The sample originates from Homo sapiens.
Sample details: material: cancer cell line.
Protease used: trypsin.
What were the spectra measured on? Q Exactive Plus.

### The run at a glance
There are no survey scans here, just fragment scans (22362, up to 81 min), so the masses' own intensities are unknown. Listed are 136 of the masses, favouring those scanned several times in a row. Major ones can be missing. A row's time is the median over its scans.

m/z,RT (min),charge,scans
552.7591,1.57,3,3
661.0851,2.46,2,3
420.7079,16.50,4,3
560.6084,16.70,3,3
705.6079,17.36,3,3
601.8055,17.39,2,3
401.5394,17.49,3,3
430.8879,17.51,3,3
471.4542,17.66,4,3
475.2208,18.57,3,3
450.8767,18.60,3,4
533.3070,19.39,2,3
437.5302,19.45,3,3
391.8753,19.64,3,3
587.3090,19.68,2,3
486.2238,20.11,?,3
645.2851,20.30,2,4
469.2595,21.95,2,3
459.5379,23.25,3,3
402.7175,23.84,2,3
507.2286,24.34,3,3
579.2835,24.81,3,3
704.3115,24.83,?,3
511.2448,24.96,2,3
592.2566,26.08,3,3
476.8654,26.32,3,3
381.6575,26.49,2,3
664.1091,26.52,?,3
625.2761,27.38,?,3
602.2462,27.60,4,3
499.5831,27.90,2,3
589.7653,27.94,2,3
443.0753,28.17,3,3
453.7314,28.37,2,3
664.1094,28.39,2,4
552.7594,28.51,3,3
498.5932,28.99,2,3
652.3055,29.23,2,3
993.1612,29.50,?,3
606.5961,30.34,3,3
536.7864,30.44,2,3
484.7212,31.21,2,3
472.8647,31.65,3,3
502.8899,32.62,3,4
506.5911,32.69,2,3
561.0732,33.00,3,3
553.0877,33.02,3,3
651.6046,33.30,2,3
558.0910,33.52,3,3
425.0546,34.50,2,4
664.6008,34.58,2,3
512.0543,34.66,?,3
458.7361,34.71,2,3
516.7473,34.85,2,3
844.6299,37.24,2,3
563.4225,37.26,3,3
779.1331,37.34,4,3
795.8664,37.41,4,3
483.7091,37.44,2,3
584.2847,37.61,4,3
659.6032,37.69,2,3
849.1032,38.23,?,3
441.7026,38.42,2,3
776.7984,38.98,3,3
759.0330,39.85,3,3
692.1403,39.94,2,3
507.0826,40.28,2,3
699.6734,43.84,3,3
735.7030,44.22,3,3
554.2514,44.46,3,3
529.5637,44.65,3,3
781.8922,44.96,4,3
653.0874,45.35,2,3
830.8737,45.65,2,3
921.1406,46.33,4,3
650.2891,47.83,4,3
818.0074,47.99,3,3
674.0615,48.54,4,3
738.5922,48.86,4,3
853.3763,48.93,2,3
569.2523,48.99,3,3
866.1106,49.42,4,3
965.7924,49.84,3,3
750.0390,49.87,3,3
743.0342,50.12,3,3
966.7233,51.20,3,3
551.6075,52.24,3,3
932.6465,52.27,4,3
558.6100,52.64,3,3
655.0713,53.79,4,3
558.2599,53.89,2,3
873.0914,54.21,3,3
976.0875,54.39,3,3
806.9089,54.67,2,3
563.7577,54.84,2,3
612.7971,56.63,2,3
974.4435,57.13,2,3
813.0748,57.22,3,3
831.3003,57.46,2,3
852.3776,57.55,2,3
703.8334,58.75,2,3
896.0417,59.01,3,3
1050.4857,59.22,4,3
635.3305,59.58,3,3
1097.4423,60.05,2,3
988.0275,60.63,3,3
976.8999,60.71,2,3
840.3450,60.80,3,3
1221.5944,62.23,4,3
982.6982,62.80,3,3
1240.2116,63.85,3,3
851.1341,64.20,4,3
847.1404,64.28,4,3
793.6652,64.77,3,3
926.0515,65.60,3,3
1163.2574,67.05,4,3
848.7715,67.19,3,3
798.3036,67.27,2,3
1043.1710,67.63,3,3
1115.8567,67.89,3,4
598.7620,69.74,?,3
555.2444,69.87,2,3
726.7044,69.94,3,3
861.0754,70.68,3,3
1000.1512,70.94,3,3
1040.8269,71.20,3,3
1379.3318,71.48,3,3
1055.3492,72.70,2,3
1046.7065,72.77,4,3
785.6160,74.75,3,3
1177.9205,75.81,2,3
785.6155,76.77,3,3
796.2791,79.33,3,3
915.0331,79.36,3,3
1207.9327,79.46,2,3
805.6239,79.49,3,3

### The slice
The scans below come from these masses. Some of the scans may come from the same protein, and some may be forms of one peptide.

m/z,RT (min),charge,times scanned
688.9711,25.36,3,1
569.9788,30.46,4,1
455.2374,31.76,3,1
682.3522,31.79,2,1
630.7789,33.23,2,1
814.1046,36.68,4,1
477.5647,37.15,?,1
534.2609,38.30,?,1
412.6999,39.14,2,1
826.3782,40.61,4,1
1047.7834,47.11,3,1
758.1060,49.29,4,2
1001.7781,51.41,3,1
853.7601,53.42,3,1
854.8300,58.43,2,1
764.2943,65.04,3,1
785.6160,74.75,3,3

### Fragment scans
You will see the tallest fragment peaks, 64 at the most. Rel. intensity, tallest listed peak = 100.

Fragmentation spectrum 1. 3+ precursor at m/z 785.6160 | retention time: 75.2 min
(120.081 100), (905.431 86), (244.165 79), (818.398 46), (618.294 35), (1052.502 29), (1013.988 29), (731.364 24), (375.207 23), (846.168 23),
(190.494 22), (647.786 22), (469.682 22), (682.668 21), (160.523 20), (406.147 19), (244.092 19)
Peak assignments:
| m/z | ion |
|---|---|
| 244.165 | y2 +PK |
| 375.207 | y3 +M |
| 618.294 | y5 +QD |
| 731.364 | y6 +L |
| 818.398 | y7 +S |
| 905.431 | y8 +S |
| 1052.502 | y9 +F |
| 647.786 | y11-H2O++ |
| 244.092 | internal-QD |
| 120.081 | imm(F) |
Rank 1: S[Phospho]VAS[Phospho]NQS[Phospho]EMEFSSLQDMPK
P(correct): 80%
From: Cell cycle and apoptosis regulator protein 2 (CCAR2, Q8N163), if the peptide is right

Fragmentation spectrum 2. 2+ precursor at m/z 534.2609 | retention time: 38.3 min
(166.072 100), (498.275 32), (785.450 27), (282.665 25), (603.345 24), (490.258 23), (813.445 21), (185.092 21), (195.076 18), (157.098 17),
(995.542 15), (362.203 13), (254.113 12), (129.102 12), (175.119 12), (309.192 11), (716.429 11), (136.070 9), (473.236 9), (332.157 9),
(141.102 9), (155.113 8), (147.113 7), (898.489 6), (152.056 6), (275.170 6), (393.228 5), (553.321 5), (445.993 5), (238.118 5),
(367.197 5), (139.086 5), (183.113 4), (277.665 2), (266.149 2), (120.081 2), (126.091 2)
Peak assignments:
| m/z | ion |
|---|---|
| 147.113 | y1 +K |
| 275.170 | y3 +GA |
| 362.203 | y4 +S |
| 490.258 | y5 +Q |
| 603.345 | y6 +L |
| 716.429 | y7 +L |
| 185.092 | b2 +SP |
| 129.102 | y1-H2O |
| 473.236 | y5-NH3 |
| 785.450 | y8-H3PO4 |
| 393.228 | y8-H3PO4++ |
| 254.113 | b3-H3PO4 |
| 367.197 | b4-H3PO4 |
| 157.098 | a2 |
Rank 1: SPS[Phospho]LLQSGAK
P(correct): 99%
From: Myb-binding protein 1A (MYBBP1A, Q9BQG0)

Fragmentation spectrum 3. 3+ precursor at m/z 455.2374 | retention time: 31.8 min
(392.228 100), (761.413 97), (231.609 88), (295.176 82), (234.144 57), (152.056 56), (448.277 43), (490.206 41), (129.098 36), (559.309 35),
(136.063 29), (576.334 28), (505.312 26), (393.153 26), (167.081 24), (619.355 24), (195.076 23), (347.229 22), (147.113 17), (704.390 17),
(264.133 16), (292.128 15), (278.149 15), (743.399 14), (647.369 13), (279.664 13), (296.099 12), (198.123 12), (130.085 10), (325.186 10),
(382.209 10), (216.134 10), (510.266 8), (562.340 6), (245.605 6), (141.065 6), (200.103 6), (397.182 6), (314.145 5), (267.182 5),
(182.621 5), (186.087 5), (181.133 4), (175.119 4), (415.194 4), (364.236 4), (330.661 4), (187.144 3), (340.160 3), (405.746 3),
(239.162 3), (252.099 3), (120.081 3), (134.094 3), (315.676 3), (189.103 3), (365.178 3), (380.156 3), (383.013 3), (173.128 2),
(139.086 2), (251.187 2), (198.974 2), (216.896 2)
Peak assignments:
| m/z | ion |
|---|---|
| 147.113 | y1 +K |
| 234.144 | y2 +S |
| 347.229 | y3 +I |
| 448.277 | y4 +T |
| 576.334 | y5 +Q |
| 647.369 | y6 +A |
| 704.390 | y7 +G |
| 761.413 | y8 +G |
| 296.099 | b2 +KS[Phospho] |
| 393.153 | b3 +P |
| 490.206 | b4 +P |
| 245.605 | b4++ |
| 330.661 | b6++ +LG |
| 130.085 | y1-NH3 |
| 216.134 | y2-H2O |
| 559.309 | y5-NH3 |
| 279.664 | y5-H2O++ |
| 315.676 | y6-NH3++ |
| 743.399 | y8-H2O |
| 198.123 | b2-H3PO4 |
| 295.176 | b3-H3PO4 |
| 392.228 | b4-H3PO4 |
| 505.312 | b5-H3PO4 |
| 562.340 | b6-H3PO4 |
| 619.355 | b7-H3PO4 |
| 186.087 | internal-GGA |
| 200.103 | internal-AQ |
| 314.145 | internal-GGAQ |
| 325.186 | internal-PLGG |
Rank 1: KS[Phospho]PPLGGAQTISK
P(correct): 99%
From: Friend leukemia integration 1 transcription factor (FLI1, Q01543)

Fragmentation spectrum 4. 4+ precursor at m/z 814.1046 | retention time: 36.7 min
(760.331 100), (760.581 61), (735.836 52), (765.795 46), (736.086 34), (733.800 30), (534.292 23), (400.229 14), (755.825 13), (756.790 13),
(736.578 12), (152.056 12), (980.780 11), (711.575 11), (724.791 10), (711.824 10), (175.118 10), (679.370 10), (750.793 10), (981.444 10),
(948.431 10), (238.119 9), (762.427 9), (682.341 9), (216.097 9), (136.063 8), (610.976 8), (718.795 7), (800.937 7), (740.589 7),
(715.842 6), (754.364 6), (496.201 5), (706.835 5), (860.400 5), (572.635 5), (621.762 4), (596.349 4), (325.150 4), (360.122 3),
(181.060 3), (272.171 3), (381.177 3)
Peak assignments: nothing assigned
Rank 1: none found

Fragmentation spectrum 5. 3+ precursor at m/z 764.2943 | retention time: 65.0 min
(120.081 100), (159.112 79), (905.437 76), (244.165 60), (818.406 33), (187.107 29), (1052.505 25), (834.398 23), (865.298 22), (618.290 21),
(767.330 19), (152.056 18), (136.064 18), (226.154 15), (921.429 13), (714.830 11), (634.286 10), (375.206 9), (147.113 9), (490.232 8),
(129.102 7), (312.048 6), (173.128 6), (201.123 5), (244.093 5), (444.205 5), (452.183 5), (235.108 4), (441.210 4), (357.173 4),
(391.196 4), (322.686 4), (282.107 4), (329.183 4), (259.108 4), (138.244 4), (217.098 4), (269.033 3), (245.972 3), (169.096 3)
Peak assignments:
| m/z | ion |
|---|---|
| 147.113 | y1 +K |
| 244.165 | y2 +P |
| 375.206 | y3 +M |
| 490.232 | y4 +D |
| 618.290 | y5 +Q |
| 818.406 | y7 +SL |
| 905.437 | y8 +S |
| 1052.505 | y9 +F |
| 187.107 | b2 +SV |
| 129.102 | y1-H2O |
| 226.154 | y2-H2O |
| 169.096 | b2-H2O |
| 441.210 | b5-H3PO4 |
| 865.298 | b8-H3PO4 |
| 159.112 | a2 |
| 173.128 | internal-SL-CO |
| 201.123 | internal-SL |
| 217.098 | internal-FS-H2O |
| 235.108 | internal-FS |
| 244.093 | internal-QD |
| 329.183 | internal-SLQ |
| 444.205 | internal-SLQD |
| 120.081 | imm(F) |
Rank 1: SVAS[Phospho]NQS[Phospho]EM[Oxidation]EFSSLQDMPK
P(correct): 90%
Could also be: S[Phospho]VASNQS[Phospho]EM[Oxidation]EFSSLQDMPK (confidence 10%)
From: Cell cycle and apoptosis regulator protein 2 (CCAR2, Q8N163)

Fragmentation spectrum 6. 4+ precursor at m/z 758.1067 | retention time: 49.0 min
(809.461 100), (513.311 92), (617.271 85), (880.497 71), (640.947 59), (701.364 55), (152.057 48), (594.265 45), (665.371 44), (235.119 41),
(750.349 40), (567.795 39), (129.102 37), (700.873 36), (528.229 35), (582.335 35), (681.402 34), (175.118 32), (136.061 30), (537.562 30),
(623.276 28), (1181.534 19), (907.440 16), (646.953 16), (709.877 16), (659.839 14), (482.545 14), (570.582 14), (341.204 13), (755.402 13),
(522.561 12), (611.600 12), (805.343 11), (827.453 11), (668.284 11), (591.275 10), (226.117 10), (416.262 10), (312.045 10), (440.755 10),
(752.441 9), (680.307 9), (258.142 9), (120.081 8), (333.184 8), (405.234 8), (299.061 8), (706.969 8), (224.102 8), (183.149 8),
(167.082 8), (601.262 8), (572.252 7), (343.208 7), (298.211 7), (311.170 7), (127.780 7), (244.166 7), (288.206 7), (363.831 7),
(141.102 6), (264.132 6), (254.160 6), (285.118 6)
Peak assignments:
| m/z | ion |
|---|---|
| 175.118 | y1 +R |
| 288.206 | y2 +L |
| 416.262 | y4 +GA |
| 513.311 | y5 +P |
| 680.307 | y6 +S[Phospho] |
| 907.440 | y9 +GAV |
| 750.349 | y15++ |
| 235.119 | b2 +HP |
| 805.343 | b7 |
| 623.276 | b17+++ |
| 646.953 | b18+++ +A |
| 582.335 | y6-H3PO4 |
| 681.402 | y7-H3PO4 |
| 341.204 | y7-H3PO4++ |
| 752.441 | y8-H3PO4 |
| 809.461 | y9-H3PO4 |
| 405.234 | y9-H3PO4++ |
| 880.497 | y10-H3PO4 |
| 440.755 | y10-H3PO4++ |
| 701.364 | y15-H3PO4++ |
| 572.252 | b5-NH3 |
| 1181.534 | b11-H2O |
| 591.275 | b11-H2O++ |
| 226.117 | internal-PGA |
| 668.284 | internal-PPEQTN[Deamidated] |
Rank 1: HPPEQTN[Deamidated]GVHTPPHVAS[Phospho]ALAGAVS[Phospho]PGALR
P(correct): 85%
From: F-box only protein 42 (FBXO42, Q6P3S6)

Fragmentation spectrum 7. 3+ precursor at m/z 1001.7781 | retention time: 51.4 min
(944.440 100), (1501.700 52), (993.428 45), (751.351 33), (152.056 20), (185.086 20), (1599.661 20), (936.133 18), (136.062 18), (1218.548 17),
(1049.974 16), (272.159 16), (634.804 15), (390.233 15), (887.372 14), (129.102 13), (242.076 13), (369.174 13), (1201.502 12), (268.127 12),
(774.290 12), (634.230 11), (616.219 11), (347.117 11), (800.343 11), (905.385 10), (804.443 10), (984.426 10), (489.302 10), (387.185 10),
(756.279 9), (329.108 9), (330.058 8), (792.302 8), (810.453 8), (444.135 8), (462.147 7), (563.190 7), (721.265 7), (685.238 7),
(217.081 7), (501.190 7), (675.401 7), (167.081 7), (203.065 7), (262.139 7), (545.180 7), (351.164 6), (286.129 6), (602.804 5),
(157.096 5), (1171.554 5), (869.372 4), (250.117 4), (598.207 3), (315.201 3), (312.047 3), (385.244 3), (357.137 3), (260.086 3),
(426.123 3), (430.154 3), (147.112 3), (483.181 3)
Peak assignments:
| m/z | ion |
|---|---|
| 147.112 | y1 +K |
| 262.139 | y2 +D |
| 390.233 | y3 +K |
| 489.302 | y4 +V |
| 675.401 | y6 +SV |
| 804.443 | y7 +E |
| 1201.502 | y10 +S[Phospho]DD |
| 1599.661 | y14 |
| 800.343 | y14++ |
| 993.428 | y18++ |
| 1049.974 | y19++ +I |
| 203.065 | b2 +DS |
| 260.086 | b3 +G |
| 347.117 | b4 +S |
| 462.147 | b5 +D |
| 563.190 | b6 +T |
| 634.230 | b7 +A |
| 721.265 | b8 +S |
| 792.302 | b9 +A |
| 905.385 | b10 +I |
| 1501.700 | b16 |
| 129.102 | y1-H2O |
| 1218.548 | y11-H3PO4 |
| 751.351 | y14-H3PO4++ |
| 944.440 | y18-H3PO4++ |
| 984.426 | y18-H2O++ |
| 242.076 | b3-H2O |
| 329.108 | b4-H2O |
| 444.135 | b5-H2O |
| 545.180 | b6-H2O |
| 616.219 | b7-H2O |
| 774.290 | b9-H2O |
| 887.372 | b10-H2O |
| 217.081 | internal-DT |
| 272.159 | internal-SAI |
| 385.244 | internal-SAII |
| 387.185 | internal-PSTT |
Rank 1: DSGSDTASAIIPSTTPSVDS[Phospho]DDESVVKDK
P(correct): 98%
From: Rab11 family-interacting protein 1 (RAB11FIP1, Q6WKZ4)

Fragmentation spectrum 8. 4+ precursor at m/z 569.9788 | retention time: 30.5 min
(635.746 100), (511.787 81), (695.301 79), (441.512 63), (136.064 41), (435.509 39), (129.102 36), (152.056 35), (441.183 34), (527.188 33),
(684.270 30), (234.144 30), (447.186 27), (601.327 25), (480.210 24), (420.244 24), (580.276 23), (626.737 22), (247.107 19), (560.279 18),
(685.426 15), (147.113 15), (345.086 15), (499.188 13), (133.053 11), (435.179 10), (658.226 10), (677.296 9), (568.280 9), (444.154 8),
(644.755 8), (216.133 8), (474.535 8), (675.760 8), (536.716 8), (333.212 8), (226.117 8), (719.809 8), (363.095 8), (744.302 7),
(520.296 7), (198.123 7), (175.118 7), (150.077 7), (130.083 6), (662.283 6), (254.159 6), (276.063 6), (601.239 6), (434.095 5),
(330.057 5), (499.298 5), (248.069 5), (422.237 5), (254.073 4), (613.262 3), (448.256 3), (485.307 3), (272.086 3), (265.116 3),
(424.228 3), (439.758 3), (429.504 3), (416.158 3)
Peak assignments:
| m/z | ion |
|---|---|
| 147.113 | y1 +K |
| 234.144 | y2 +S |
| 333.212 | y3 +V |
| 420.244 | y4 +S |
| 580.276 | y5 +C[Carbamidomethyl] |
| 695.301 | y6 +D |
| 129.102 | y1-H2O |
| 216.133 | y2-H2O |
| 677.296 | y6-H2O |
| 527.188 | b4-H2O |
| 658.226 | b5-H2O |
| 536.716 | b9-H3PO4++ |
| 601.239 | b10-H3PO4++ |
| 644.755 | b11-H3PO4++ |
| 265.116 | a2 |
| 345.086 | internal-DC[Carbamidomethyl]S-H2O |
| 363.095 | internal-DC[Carbamidomethyl]S |
| 416.158 | internal-YDH |
Rank 1: EYDHMNGS[Phospho]RESPVDC[Carbamidomethyl]SVSK
P(correct): 70%
Could also be: EYDHMNGSRES[Phospho]PVDC[Carbamidomethyl]SVSK (confidence 30%)
From: Friend leukemia integration 1 transcription factor (FLI1, Q01543)

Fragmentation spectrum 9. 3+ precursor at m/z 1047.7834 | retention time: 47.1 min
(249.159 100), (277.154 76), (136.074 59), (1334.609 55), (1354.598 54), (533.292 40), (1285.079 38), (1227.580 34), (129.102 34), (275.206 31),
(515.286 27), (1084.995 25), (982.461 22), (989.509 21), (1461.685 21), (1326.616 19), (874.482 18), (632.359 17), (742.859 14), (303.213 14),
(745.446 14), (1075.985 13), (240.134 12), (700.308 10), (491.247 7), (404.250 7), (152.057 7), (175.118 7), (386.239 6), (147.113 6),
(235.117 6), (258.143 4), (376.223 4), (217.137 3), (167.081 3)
Peak assignments:
| m/z | ion |
|---|---|
| 147.113 | y1 +K |
| 275.206 | y2 +K |
| 404.250 | y3 +E |
| 533.292 | y4 +E |
| 632.359 | y5 +V |
| 745.446 | y6 +L |
| 989.509 | y8 +DE |
| 277.154 | b2 +YL |
| 376.223 | b3 +V |
| 491.247 | b4 +D |
| 1461.685 | b14 |
| 129.102 | y1-H2O |
| 386.239 | y3-H2O |
| 515.286 | y4-H2O |
| 258.143 | y4-H2O++ |
| 249.159 | a2 |
| 136.074 | imm(Y) |
Rank 1: YLVDGTKPNAGSEEIS[Phospho]S[Phospho]EDDELVEEKK
P(correct): 65%
Could also be: YLVDGTKPNAGS[Phospho]EEIS[Phospho]SEDDELVEEKK (confidence 5%); YLVDGT[Phospho]KPNAGSEEIS[Phospho]SEDDELVEEKK (confidence 5%); YLVDGTKPNAGS[Phospho]EEISS[Phospho]EDDELVEEKK (confidence 5%)
From: Protein AATF (AATF, Q9NY61), if the peptide is right

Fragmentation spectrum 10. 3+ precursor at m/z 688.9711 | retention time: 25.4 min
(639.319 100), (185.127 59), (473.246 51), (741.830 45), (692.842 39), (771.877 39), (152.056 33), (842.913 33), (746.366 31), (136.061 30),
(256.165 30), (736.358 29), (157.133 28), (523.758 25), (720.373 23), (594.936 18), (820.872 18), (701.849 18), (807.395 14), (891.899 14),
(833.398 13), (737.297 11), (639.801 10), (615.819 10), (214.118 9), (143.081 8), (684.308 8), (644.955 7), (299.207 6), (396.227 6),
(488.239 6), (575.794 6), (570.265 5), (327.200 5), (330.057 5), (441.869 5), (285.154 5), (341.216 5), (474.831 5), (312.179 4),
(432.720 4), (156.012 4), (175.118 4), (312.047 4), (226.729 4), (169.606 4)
Peak assignments:
| m/z | ion |
|---|---|
| 175.118 | y1 +R |
| 473.246 | y4 +PNS |
| 737.297 | y6 +PS[Phospho] |
| 185.127 | b2 +LA |
| 256.165 | b3 +A |
| 327.200 | b4 +A |
| 639.319 | y6-H3PO4 |
| 701.849 | y14-H3PO4++ |
| 741.830 | y14-H2O++ |
| 820.872 | y16-H3PO4++ |
| 891.899 | y18-H3PO4++ |
| 615.819 | b14-H3PO4++ |
| 157.133 | a2 |
| 299.207 | a4 |
| 143.081 | internal-AA |
| 214.118 | internal-AAA |
| 285.154 | internal-AAAA |
Rank 1: LAAAAS[Phospho]PHSGGRATPS[Phospho]PNSR
P(correct): 70%
Could also be: LAAAASPHSGGRAT[Phospho]PS[Phospho]PNSR (confidence 10%); LAAAASPHS[Phospho]GGRATPS[Phospho]PNSR (confidence 5%)
From: Pericentrin (PCNT, O95613)

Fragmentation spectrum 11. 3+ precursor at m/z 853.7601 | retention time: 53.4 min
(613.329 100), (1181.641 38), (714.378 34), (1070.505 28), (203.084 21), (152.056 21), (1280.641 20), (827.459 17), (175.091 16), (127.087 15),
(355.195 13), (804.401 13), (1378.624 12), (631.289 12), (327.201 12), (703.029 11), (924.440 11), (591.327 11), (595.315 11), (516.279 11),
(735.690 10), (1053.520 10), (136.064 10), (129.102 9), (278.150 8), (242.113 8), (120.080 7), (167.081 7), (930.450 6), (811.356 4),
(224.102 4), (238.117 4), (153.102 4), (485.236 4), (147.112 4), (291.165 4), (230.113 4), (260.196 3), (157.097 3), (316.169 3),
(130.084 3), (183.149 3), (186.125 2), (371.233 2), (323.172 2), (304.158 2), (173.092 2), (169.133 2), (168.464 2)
Peak assignments:
| m/z | ion |
|---|---|
| 147.112 | y1 +K |
| 291.165 | y3 +SG |
| 516.279 | y5 +PQ |
| 613.329 | y6 +P |
| 714.378 | y7 +T |
| 827.459 | y8 +L |
| 1181.641 | y12 |
| 591.327 | y12++ |
| 203.084 | b2 +AM |
| 316.169 | b3 +L |
| 930.450 | b8 |
| 1378.624 | b12 |
| 129.102 | y1-H2O |
| 130.084 | y1-NH3 |
| 186.125 | y2-H2O |
| 595.315 | y6-H2O |
| 1070.505 | b10-H3PO4 |
| 1280.641 | b12-H3PO4 |
| 175.091 | a2 |
| 224.102 | internal-PSG-H2O |
| 242.113 | internal-PSG |
| 323.172 | internal-PPQ |
| 355.195 | internal-LPSG |
Rank 1: AMLSEQNRAS[Phospho]PLPSGLLTPPQSGK
P(correct): 85%
From: G1/S-specific cyclin-E1 (CCNE1, P24864)

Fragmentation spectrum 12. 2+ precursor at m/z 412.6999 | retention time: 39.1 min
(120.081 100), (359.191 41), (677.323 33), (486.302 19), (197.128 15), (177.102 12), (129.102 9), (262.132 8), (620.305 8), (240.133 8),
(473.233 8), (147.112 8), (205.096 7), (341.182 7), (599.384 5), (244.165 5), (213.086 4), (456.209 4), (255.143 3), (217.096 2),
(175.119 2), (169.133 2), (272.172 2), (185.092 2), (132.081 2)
Peak assignments: nothing assigned
Rank 1: unidentified

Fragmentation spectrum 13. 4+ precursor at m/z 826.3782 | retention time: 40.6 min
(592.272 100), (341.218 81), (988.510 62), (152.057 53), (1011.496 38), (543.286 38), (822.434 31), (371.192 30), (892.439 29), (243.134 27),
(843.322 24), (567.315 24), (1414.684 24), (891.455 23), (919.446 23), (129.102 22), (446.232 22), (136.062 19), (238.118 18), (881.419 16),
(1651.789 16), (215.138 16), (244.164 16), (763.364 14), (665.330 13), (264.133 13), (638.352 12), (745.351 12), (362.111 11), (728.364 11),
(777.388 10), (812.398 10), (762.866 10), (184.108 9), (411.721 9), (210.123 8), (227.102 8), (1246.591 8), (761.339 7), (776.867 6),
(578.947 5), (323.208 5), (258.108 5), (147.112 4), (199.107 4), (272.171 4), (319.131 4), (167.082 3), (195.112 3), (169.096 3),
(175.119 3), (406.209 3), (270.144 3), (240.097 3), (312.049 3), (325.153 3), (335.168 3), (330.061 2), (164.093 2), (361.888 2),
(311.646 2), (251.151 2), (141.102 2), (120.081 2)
Peak assignments:
| m/z | ion |
|---|---|
| 147.112 | y1 +K |
| 244.164 | y2 +P |
| 341.218 | y3 +P |
| 567.315 | y5 +PE |
| 638.352 | y6 +A |
| 822.434 | y8 +PS |
| 411.721 | y8++ |
| 592.272 | y11++ +PPS[Phospho] |
| 243.134 | b2 +LE |
| 371.192 | b3 +Q |
| 129.102 | y1-H2O |
| 323.208 | y3-H2O |
| 891.455 | y9-H3PO4 |
| 446.232 | y9-H3PO4++ |
| 988.510 | y10-H3PO4 |
| 543.286 | y11-H3PO4++ |
| 1011.496 | b19-H3PO4++ |
| 215.138 | a2 |
| 141.102 | internal-AP-CO |
| 169.096 | internal-AP |
| 195.112 | internal-PP |
| 199.107 | internal-PT |
| 227.102 | internal-PE |
| 240.097 | internal-EQ-H2O |
| 258.108 | internal-EQ |
| 270.144 | internal-PTA |
| 362.111 | internal-PPS[Phospho] |
Rank 1: LEQPEEDKYS[Phospho]KPTAPAPSAPPS[Phospho]PSAPEPPK
P(correct): 40%
Could also be: LEQPEEDKYSKPT[Phospho]APAPSAPPS[Phospho]PSAPEPPK (confidence 40%); LEQPEEDKYSKPTAPAPS[Phospho]APPS[Phospho]PSAPEPPK (confidence 10%)
From: Protein AF-17 (MLLT6, P55198)

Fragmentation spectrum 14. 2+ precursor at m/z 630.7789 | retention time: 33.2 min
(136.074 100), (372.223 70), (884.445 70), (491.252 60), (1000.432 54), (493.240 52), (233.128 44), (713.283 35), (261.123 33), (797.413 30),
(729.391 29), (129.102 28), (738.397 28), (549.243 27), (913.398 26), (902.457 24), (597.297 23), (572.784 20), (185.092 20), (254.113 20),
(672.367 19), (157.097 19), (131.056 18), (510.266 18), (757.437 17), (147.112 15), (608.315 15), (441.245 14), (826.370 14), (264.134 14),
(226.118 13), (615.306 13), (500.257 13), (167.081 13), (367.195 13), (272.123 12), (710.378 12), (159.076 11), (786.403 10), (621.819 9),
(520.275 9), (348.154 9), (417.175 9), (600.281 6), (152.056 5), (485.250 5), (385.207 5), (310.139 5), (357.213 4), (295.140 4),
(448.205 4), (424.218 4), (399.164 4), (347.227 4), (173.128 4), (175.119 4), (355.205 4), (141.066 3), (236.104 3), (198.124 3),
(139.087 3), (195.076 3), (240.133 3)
Peak assignments:
| m/z | ion |
|---|---|
| 147.112 | y1 +K |
| 372.223 | y3 +PQ |
| 713.283 | y6 +SSS[Phospho] |
| 826.370 | y7 +I |
| 913.398 | y8 +S |
| 1000.432 | y9 +S |
| 549.243 | y10++ +P |
| 261.123 | b2 +YP |
| 348.154 | b3 +S |
| 129.102 | y1-H2O |
| 441.245 | y4-H3PO4 |
| 615.306 | y6-H3PO4 |
| 902.457 | y9-H3PO4 |
| 500.257 | y10-H3PO4++ |
| 417.175 | b4-H2O |
| 233.128 | a2 |
| 157.097 | internal-PS-CO |
| 167.081 | internal-PS-H2O |
| 185.092 | internal-PS |
| 198.124 | internal-PQ-CO |
| 226.118 | internal-PQ |
| 254.113 | internal-PSS-H2O |
| 272.123 | internal-PSS |
| 385.207 | internal-PSSI |
| 136.074 | imm(Y) |
Rank 1: YPSSISSS[Phospho]PQK
P(correct): 90%
Could also be: YPSSIS[Phospho]SSPQK (confidence 5%)
From: Ubiquitin-associated protein 2-like (UBAP2L, Q14157)

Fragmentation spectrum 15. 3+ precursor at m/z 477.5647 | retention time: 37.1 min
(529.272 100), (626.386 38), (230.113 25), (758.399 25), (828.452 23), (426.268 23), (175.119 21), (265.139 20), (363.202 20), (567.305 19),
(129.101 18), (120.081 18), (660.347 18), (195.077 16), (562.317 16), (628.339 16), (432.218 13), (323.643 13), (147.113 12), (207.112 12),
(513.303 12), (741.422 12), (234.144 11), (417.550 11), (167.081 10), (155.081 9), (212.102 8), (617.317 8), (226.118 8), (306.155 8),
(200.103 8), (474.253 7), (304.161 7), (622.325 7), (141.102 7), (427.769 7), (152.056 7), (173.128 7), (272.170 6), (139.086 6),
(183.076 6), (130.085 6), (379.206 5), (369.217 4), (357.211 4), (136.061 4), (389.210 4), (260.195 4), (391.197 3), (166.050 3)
Peak assignments:
| m/z | ion |
|---|---|
| 175.119 | y1 +R |
| 304.161 | y2 +E |
| 432.218 | y3 +Q |
| 529.272 | y4 +P |
| 265.139 | y4++ |
| 628.339 | y5 +V |
| 741.422 | y6 +L |
| 828.452 | y7 +S |
| 200.103 | b2 +AQ |
| 474.253 | y8-H2O++ |
| 567.305 | y10-H3PO4++ |
| 183.076 | b2-NH3 |
Rank 1: AQS[Phospho]VHSLVPQER
P(correct): 75%
Could also be: AQSVHS[Phospho]LVPQER (confidence 25%)
From: Mitogen-activated protein kinase-binding protein 1 (MAPKBP1, O60336)

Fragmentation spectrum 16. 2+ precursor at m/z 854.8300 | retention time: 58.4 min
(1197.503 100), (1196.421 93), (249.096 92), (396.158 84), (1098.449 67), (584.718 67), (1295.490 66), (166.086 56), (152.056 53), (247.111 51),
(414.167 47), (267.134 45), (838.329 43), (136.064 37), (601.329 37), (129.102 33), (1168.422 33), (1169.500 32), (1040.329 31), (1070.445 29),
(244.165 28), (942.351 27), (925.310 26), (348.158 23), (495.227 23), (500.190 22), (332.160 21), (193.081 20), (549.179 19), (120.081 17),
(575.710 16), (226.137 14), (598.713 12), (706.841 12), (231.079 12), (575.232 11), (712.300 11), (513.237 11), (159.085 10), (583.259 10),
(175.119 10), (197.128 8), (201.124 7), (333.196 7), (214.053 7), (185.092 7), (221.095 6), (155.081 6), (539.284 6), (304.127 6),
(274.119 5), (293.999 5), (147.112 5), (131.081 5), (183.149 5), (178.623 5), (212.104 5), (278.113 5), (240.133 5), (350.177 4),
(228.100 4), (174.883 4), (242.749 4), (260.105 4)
Peak assignments:
| m/z | ion |
|---|---|
| 166.086 | y1 +F |
| 267.134 | y2 +T |
| 414.167 | y3 +M[Oxidation] |
| 513.237 | y4 +V |
| 925.310 | b8 |
| 1040.329 | b9 +D |
| 549.179 | b10++ +G |
| 1196.421 | b11 +V |
| 598.713 | b11++ |
| 1295.490 | b12 +V |
| 396.158 | y3-H2O |
| 495.227 | y4-H2O |
| 583.259 | b6-H3PO4 |
| 712.300 | b7-H3PO4 |
| 942.351 | b9-H3PO4 |
| 500.190 | b10-H3PO4++ |
| 1098.449 | b11-H3PO4 |
| 1197.503 | b12-H3PO4 |
| 1168.422 | a11 |
| 247.111 | internal-VM[Oxidation] |
| 348.158 | internal-VM[Oxidation]T |
| 120.081 | imm(F) |
Rank 1: AGDRNS[Phospho]EDDGVVM[Oxidation]TF
P(correct): 99%
From: Protein AATF (AATF, Q9NY61)

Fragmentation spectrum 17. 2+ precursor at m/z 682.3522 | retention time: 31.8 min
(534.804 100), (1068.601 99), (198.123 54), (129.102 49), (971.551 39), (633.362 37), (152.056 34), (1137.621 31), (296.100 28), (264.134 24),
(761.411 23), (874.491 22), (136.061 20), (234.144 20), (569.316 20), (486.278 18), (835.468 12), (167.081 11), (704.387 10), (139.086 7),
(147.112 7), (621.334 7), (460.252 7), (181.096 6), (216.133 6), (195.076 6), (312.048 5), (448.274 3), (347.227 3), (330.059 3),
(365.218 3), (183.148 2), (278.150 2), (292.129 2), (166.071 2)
Same neutral mass as scan 3, at another charge and at about the same time. Shared peaks include scan 3's b2, y1, y2, y3, y4, y7 and y8.
Peak assignments:
| m/z | ion |
|---|---|
| 147.112 | y1 +K |
| 234.144 | y2 +S |
| 347.227 | y3 +I |
| 448.274 | y4 +T |
| 704.387 | y7 +GAQ |
| 761.411 | y8 +G |
| 874.491 | y9 +L |
| 971.551 | y10 +P |
| 486.278 | y10++ |
| 1068.601 | y11 +P |
| 534.804 | y11++ |
| 296.100 | b2 +KS[Phospho] |
| 129.102 | y1-H2O |
| 216.133 | y2-H2O |
| 1137.621 | y12-H3PO4 |
| 569.316 | y12-H3PO4++ |
| 198.123 | b2-H3PO4 |
| 460.252 | b10-H3PO4++ |
| 633.362 | precursor-H3PO4++ |
| 365.218 | internal-PPLG |
Rank 1: KS[Phospho]PPLGGAQTISK
P(correct): 99%
From: Friend leukemia integration 1 transcription factor (FLI1, Q01543)

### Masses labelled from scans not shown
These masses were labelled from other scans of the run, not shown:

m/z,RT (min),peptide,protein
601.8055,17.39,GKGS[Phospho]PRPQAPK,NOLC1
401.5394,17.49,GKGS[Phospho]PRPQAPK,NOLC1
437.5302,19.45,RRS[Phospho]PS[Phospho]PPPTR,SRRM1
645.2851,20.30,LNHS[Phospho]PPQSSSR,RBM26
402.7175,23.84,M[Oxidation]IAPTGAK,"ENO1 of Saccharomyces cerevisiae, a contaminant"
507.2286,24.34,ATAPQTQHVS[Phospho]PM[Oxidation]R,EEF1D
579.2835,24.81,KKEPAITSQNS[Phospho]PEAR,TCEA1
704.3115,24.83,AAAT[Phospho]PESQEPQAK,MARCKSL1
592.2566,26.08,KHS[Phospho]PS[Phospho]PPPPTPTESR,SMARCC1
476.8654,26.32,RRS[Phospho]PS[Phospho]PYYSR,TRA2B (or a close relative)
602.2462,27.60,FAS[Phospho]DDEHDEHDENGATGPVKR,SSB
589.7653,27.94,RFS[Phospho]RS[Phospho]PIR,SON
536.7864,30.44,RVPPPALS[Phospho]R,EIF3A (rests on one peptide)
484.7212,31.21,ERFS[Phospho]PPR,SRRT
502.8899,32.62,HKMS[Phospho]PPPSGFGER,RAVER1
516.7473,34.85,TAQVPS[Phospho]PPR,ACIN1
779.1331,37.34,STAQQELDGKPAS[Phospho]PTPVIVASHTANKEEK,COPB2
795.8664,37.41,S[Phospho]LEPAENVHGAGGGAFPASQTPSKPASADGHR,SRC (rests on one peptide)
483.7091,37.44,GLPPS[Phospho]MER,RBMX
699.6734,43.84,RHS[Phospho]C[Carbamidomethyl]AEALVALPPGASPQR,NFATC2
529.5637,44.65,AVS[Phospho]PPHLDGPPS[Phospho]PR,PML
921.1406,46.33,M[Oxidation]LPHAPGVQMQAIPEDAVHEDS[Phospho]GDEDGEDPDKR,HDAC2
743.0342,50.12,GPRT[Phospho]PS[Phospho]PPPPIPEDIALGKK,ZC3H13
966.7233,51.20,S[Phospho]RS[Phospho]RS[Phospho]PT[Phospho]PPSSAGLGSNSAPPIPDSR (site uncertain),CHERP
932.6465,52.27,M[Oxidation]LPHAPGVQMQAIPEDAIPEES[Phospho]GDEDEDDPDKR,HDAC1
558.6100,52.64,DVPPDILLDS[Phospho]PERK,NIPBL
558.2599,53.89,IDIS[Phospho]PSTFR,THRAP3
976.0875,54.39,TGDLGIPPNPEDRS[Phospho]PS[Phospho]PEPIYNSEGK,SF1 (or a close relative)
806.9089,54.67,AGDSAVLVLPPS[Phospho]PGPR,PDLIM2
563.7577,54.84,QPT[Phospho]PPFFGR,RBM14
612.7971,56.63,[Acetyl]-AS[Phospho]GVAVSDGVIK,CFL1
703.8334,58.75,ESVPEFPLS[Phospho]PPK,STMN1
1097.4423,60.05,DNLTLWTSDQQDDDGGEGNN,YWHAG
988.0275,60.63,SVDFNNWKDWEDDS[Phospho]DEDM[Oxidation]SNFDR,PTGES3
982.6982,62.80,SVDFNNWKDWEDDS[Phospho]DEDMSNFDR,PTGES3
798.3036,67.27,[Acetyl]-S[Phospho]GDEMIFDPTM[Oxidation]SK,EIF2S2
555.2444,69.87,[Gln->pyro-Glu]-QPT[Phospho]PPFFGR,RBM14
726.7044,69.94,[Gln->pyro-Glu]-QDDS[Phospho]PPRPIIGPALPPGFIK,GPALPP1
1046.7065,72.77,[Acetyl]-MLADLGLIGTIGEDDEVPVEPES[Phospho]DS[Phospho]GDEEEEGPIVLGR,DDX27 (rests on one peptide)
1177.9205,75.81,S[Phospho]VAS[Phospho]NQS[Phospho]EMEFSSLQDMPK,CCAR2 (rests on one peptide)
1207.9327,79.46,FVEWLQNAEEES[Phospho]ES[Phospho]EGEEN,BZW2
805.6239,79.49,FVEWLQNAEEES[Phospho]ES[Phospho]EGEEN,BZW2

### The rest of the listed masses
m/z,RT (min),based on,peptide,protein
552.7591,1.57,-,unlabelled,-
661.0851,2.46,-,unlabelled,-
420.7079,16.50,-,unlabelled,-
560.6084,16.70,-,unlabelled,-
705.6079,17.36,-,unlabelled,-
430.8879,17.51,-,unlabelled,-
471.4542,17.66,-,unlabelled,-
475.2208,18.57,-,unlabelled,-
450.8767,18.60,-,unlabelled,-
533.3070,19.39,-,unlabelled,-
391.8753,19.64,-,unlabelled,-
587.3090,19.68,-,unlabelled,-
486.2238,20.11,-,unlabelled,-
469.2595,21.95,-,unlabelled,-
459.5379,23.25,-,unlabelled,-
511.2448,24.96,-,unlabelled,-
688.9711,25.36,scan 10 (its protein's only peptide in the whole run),LAAAAS[Phospho]PHSGGRATPS[Phospho]PNSR (site uncertain),PCNT (rests on one peptide)
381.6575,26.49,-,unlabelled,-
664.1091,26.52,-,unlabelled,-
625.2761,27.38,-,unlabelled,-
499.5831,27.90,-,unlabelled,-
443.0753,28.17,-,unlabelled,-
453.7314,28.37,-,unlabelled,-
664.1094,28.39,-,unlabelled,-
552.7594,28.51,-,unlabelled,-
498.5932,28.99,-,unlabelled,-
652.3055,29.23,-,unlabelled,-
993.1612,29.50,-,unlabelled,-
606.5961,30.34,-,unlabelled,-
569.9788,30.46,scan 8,EYDHMNGS[Phospho]RESPVDC[Carbamidomethyl]SVSK (site uncertain),FLI1
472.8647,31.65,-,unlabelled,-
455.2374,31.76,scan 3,KS[Phospho]PPLGGAQTISK,FLI1
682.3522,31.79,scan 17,KS[Phospho]PPLGGAQTISK,FLI1
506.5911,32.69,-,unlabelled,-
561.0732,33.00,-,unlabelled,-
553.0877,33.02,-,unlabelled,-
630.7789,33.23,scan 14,YPSSISSS[Phospho]PQK (site uncertain),UBAP2L
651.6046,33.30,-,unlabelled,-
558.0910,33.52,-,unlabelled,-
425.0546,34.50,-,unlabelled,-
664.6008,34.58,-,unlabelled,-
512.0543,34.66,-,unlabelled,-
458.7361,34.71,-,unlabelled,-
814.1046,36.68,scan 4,unlabelled,-
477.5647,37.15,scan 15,AQS[Phospho]VHSLVPQER (site uncertain),MAPKBP1
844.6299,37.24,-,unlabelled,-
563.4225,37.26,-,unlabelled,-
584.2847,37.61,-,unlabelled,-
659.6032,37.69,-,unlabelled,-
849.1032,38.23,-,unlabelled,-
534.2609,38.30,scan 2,SPS[Phospho]LLQSGAK,MYBBP1A
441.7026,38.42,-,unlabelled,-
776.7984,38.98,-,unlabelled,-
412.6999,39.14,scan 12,unlabelled,-
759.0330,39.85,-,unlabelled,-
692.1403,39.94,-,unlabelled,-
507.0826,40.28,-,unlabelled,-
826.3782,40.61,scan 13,LEQPEEDKYS[Phospho]KPTAPAPSAPPS[Phospho]PSAPEPPK (site uncertain),MLLT6
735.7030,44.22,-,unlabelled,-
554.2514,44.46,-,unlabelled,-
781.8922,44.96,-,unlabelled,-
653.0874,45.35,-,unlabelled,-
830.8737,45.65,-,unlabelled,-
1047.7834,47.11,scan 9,YLVDGTKPNAGSEEIS[Phospho]S[Phospho]EDDELVEEKK (uncertain),"AATF, if the peptide is right"
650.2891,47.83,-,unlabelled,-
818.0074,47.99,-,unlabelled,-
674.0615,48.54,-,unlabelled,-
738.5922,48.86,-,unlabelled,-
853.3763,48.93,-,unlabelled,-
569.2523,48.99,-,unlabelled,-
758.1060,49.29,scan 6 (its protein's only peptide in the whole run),HPPEQTN[Deamidated]GVHTPPHVAS[Phospho]ALAGAVS[Phospho]PGALR,FBXO42 (rests on one peptide)
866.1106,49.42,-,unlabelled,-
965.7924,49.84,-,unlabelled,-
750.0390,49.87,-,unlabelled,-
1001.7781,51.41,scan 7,DSGSDTASAIIPSTTPSVDS[Phospho]DDESVVKDK,RAB11FIP1
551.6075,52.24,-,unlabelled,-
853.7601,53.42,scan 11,AMLSEQNRAS[Phospho]PLPSGLLTPPQSGK,CCNE1
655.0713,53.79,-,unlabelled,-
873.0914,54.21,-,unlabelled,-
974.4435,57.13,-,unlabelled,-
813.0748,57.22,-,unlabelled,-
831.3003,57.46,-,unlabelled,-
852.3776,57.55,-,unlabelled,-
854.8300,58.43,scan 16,AGDRNS[Phospho]EDDGVVM[Oxidation]TF,AATF
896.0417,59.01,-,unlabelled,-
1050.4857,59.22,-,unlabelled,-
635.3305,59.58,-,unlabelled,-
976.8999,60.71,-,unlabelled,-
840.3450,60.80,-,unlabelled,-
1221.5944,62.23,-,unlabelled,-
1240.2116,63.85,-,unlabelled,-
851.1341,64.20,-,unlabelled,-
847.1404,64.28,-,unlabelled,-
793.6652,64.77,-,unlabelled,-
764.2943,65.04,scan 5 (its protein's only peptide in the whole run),SVAS[Phospho]NQS[Phospho]EM[Oxidation]EFSSLQDMPK (site uncertain),CCAR2 (rests on one peptide)
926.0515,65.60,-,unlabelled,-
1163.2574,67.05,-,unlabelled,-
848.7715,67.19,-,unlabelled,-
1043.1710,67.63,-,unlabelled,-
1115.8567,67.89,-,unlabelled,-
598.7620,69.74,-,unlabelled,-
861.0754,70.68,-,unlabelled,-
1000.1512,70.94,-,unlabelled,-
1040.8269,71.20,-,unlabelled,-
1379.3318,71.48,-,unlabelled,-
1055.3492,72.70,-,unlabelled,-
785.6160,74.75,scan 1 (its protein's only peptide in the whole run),S[Phospho]VAS[Phospho]NQS[Phospho]EMEFSSLQDMPK (uncertain),"CCAR2, if the peptide is right (rests on one peptide)"
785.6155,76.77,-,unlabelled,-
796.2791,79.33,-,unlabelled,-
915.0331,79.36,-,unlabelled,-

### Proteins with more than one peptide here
- Scans 3, 8 and 17: 2 peptides of Friend leukemia integration 1 transcription factor (FLI1, Q01543). These scans cover residues 69-87 and 240-252 of its 452 residues.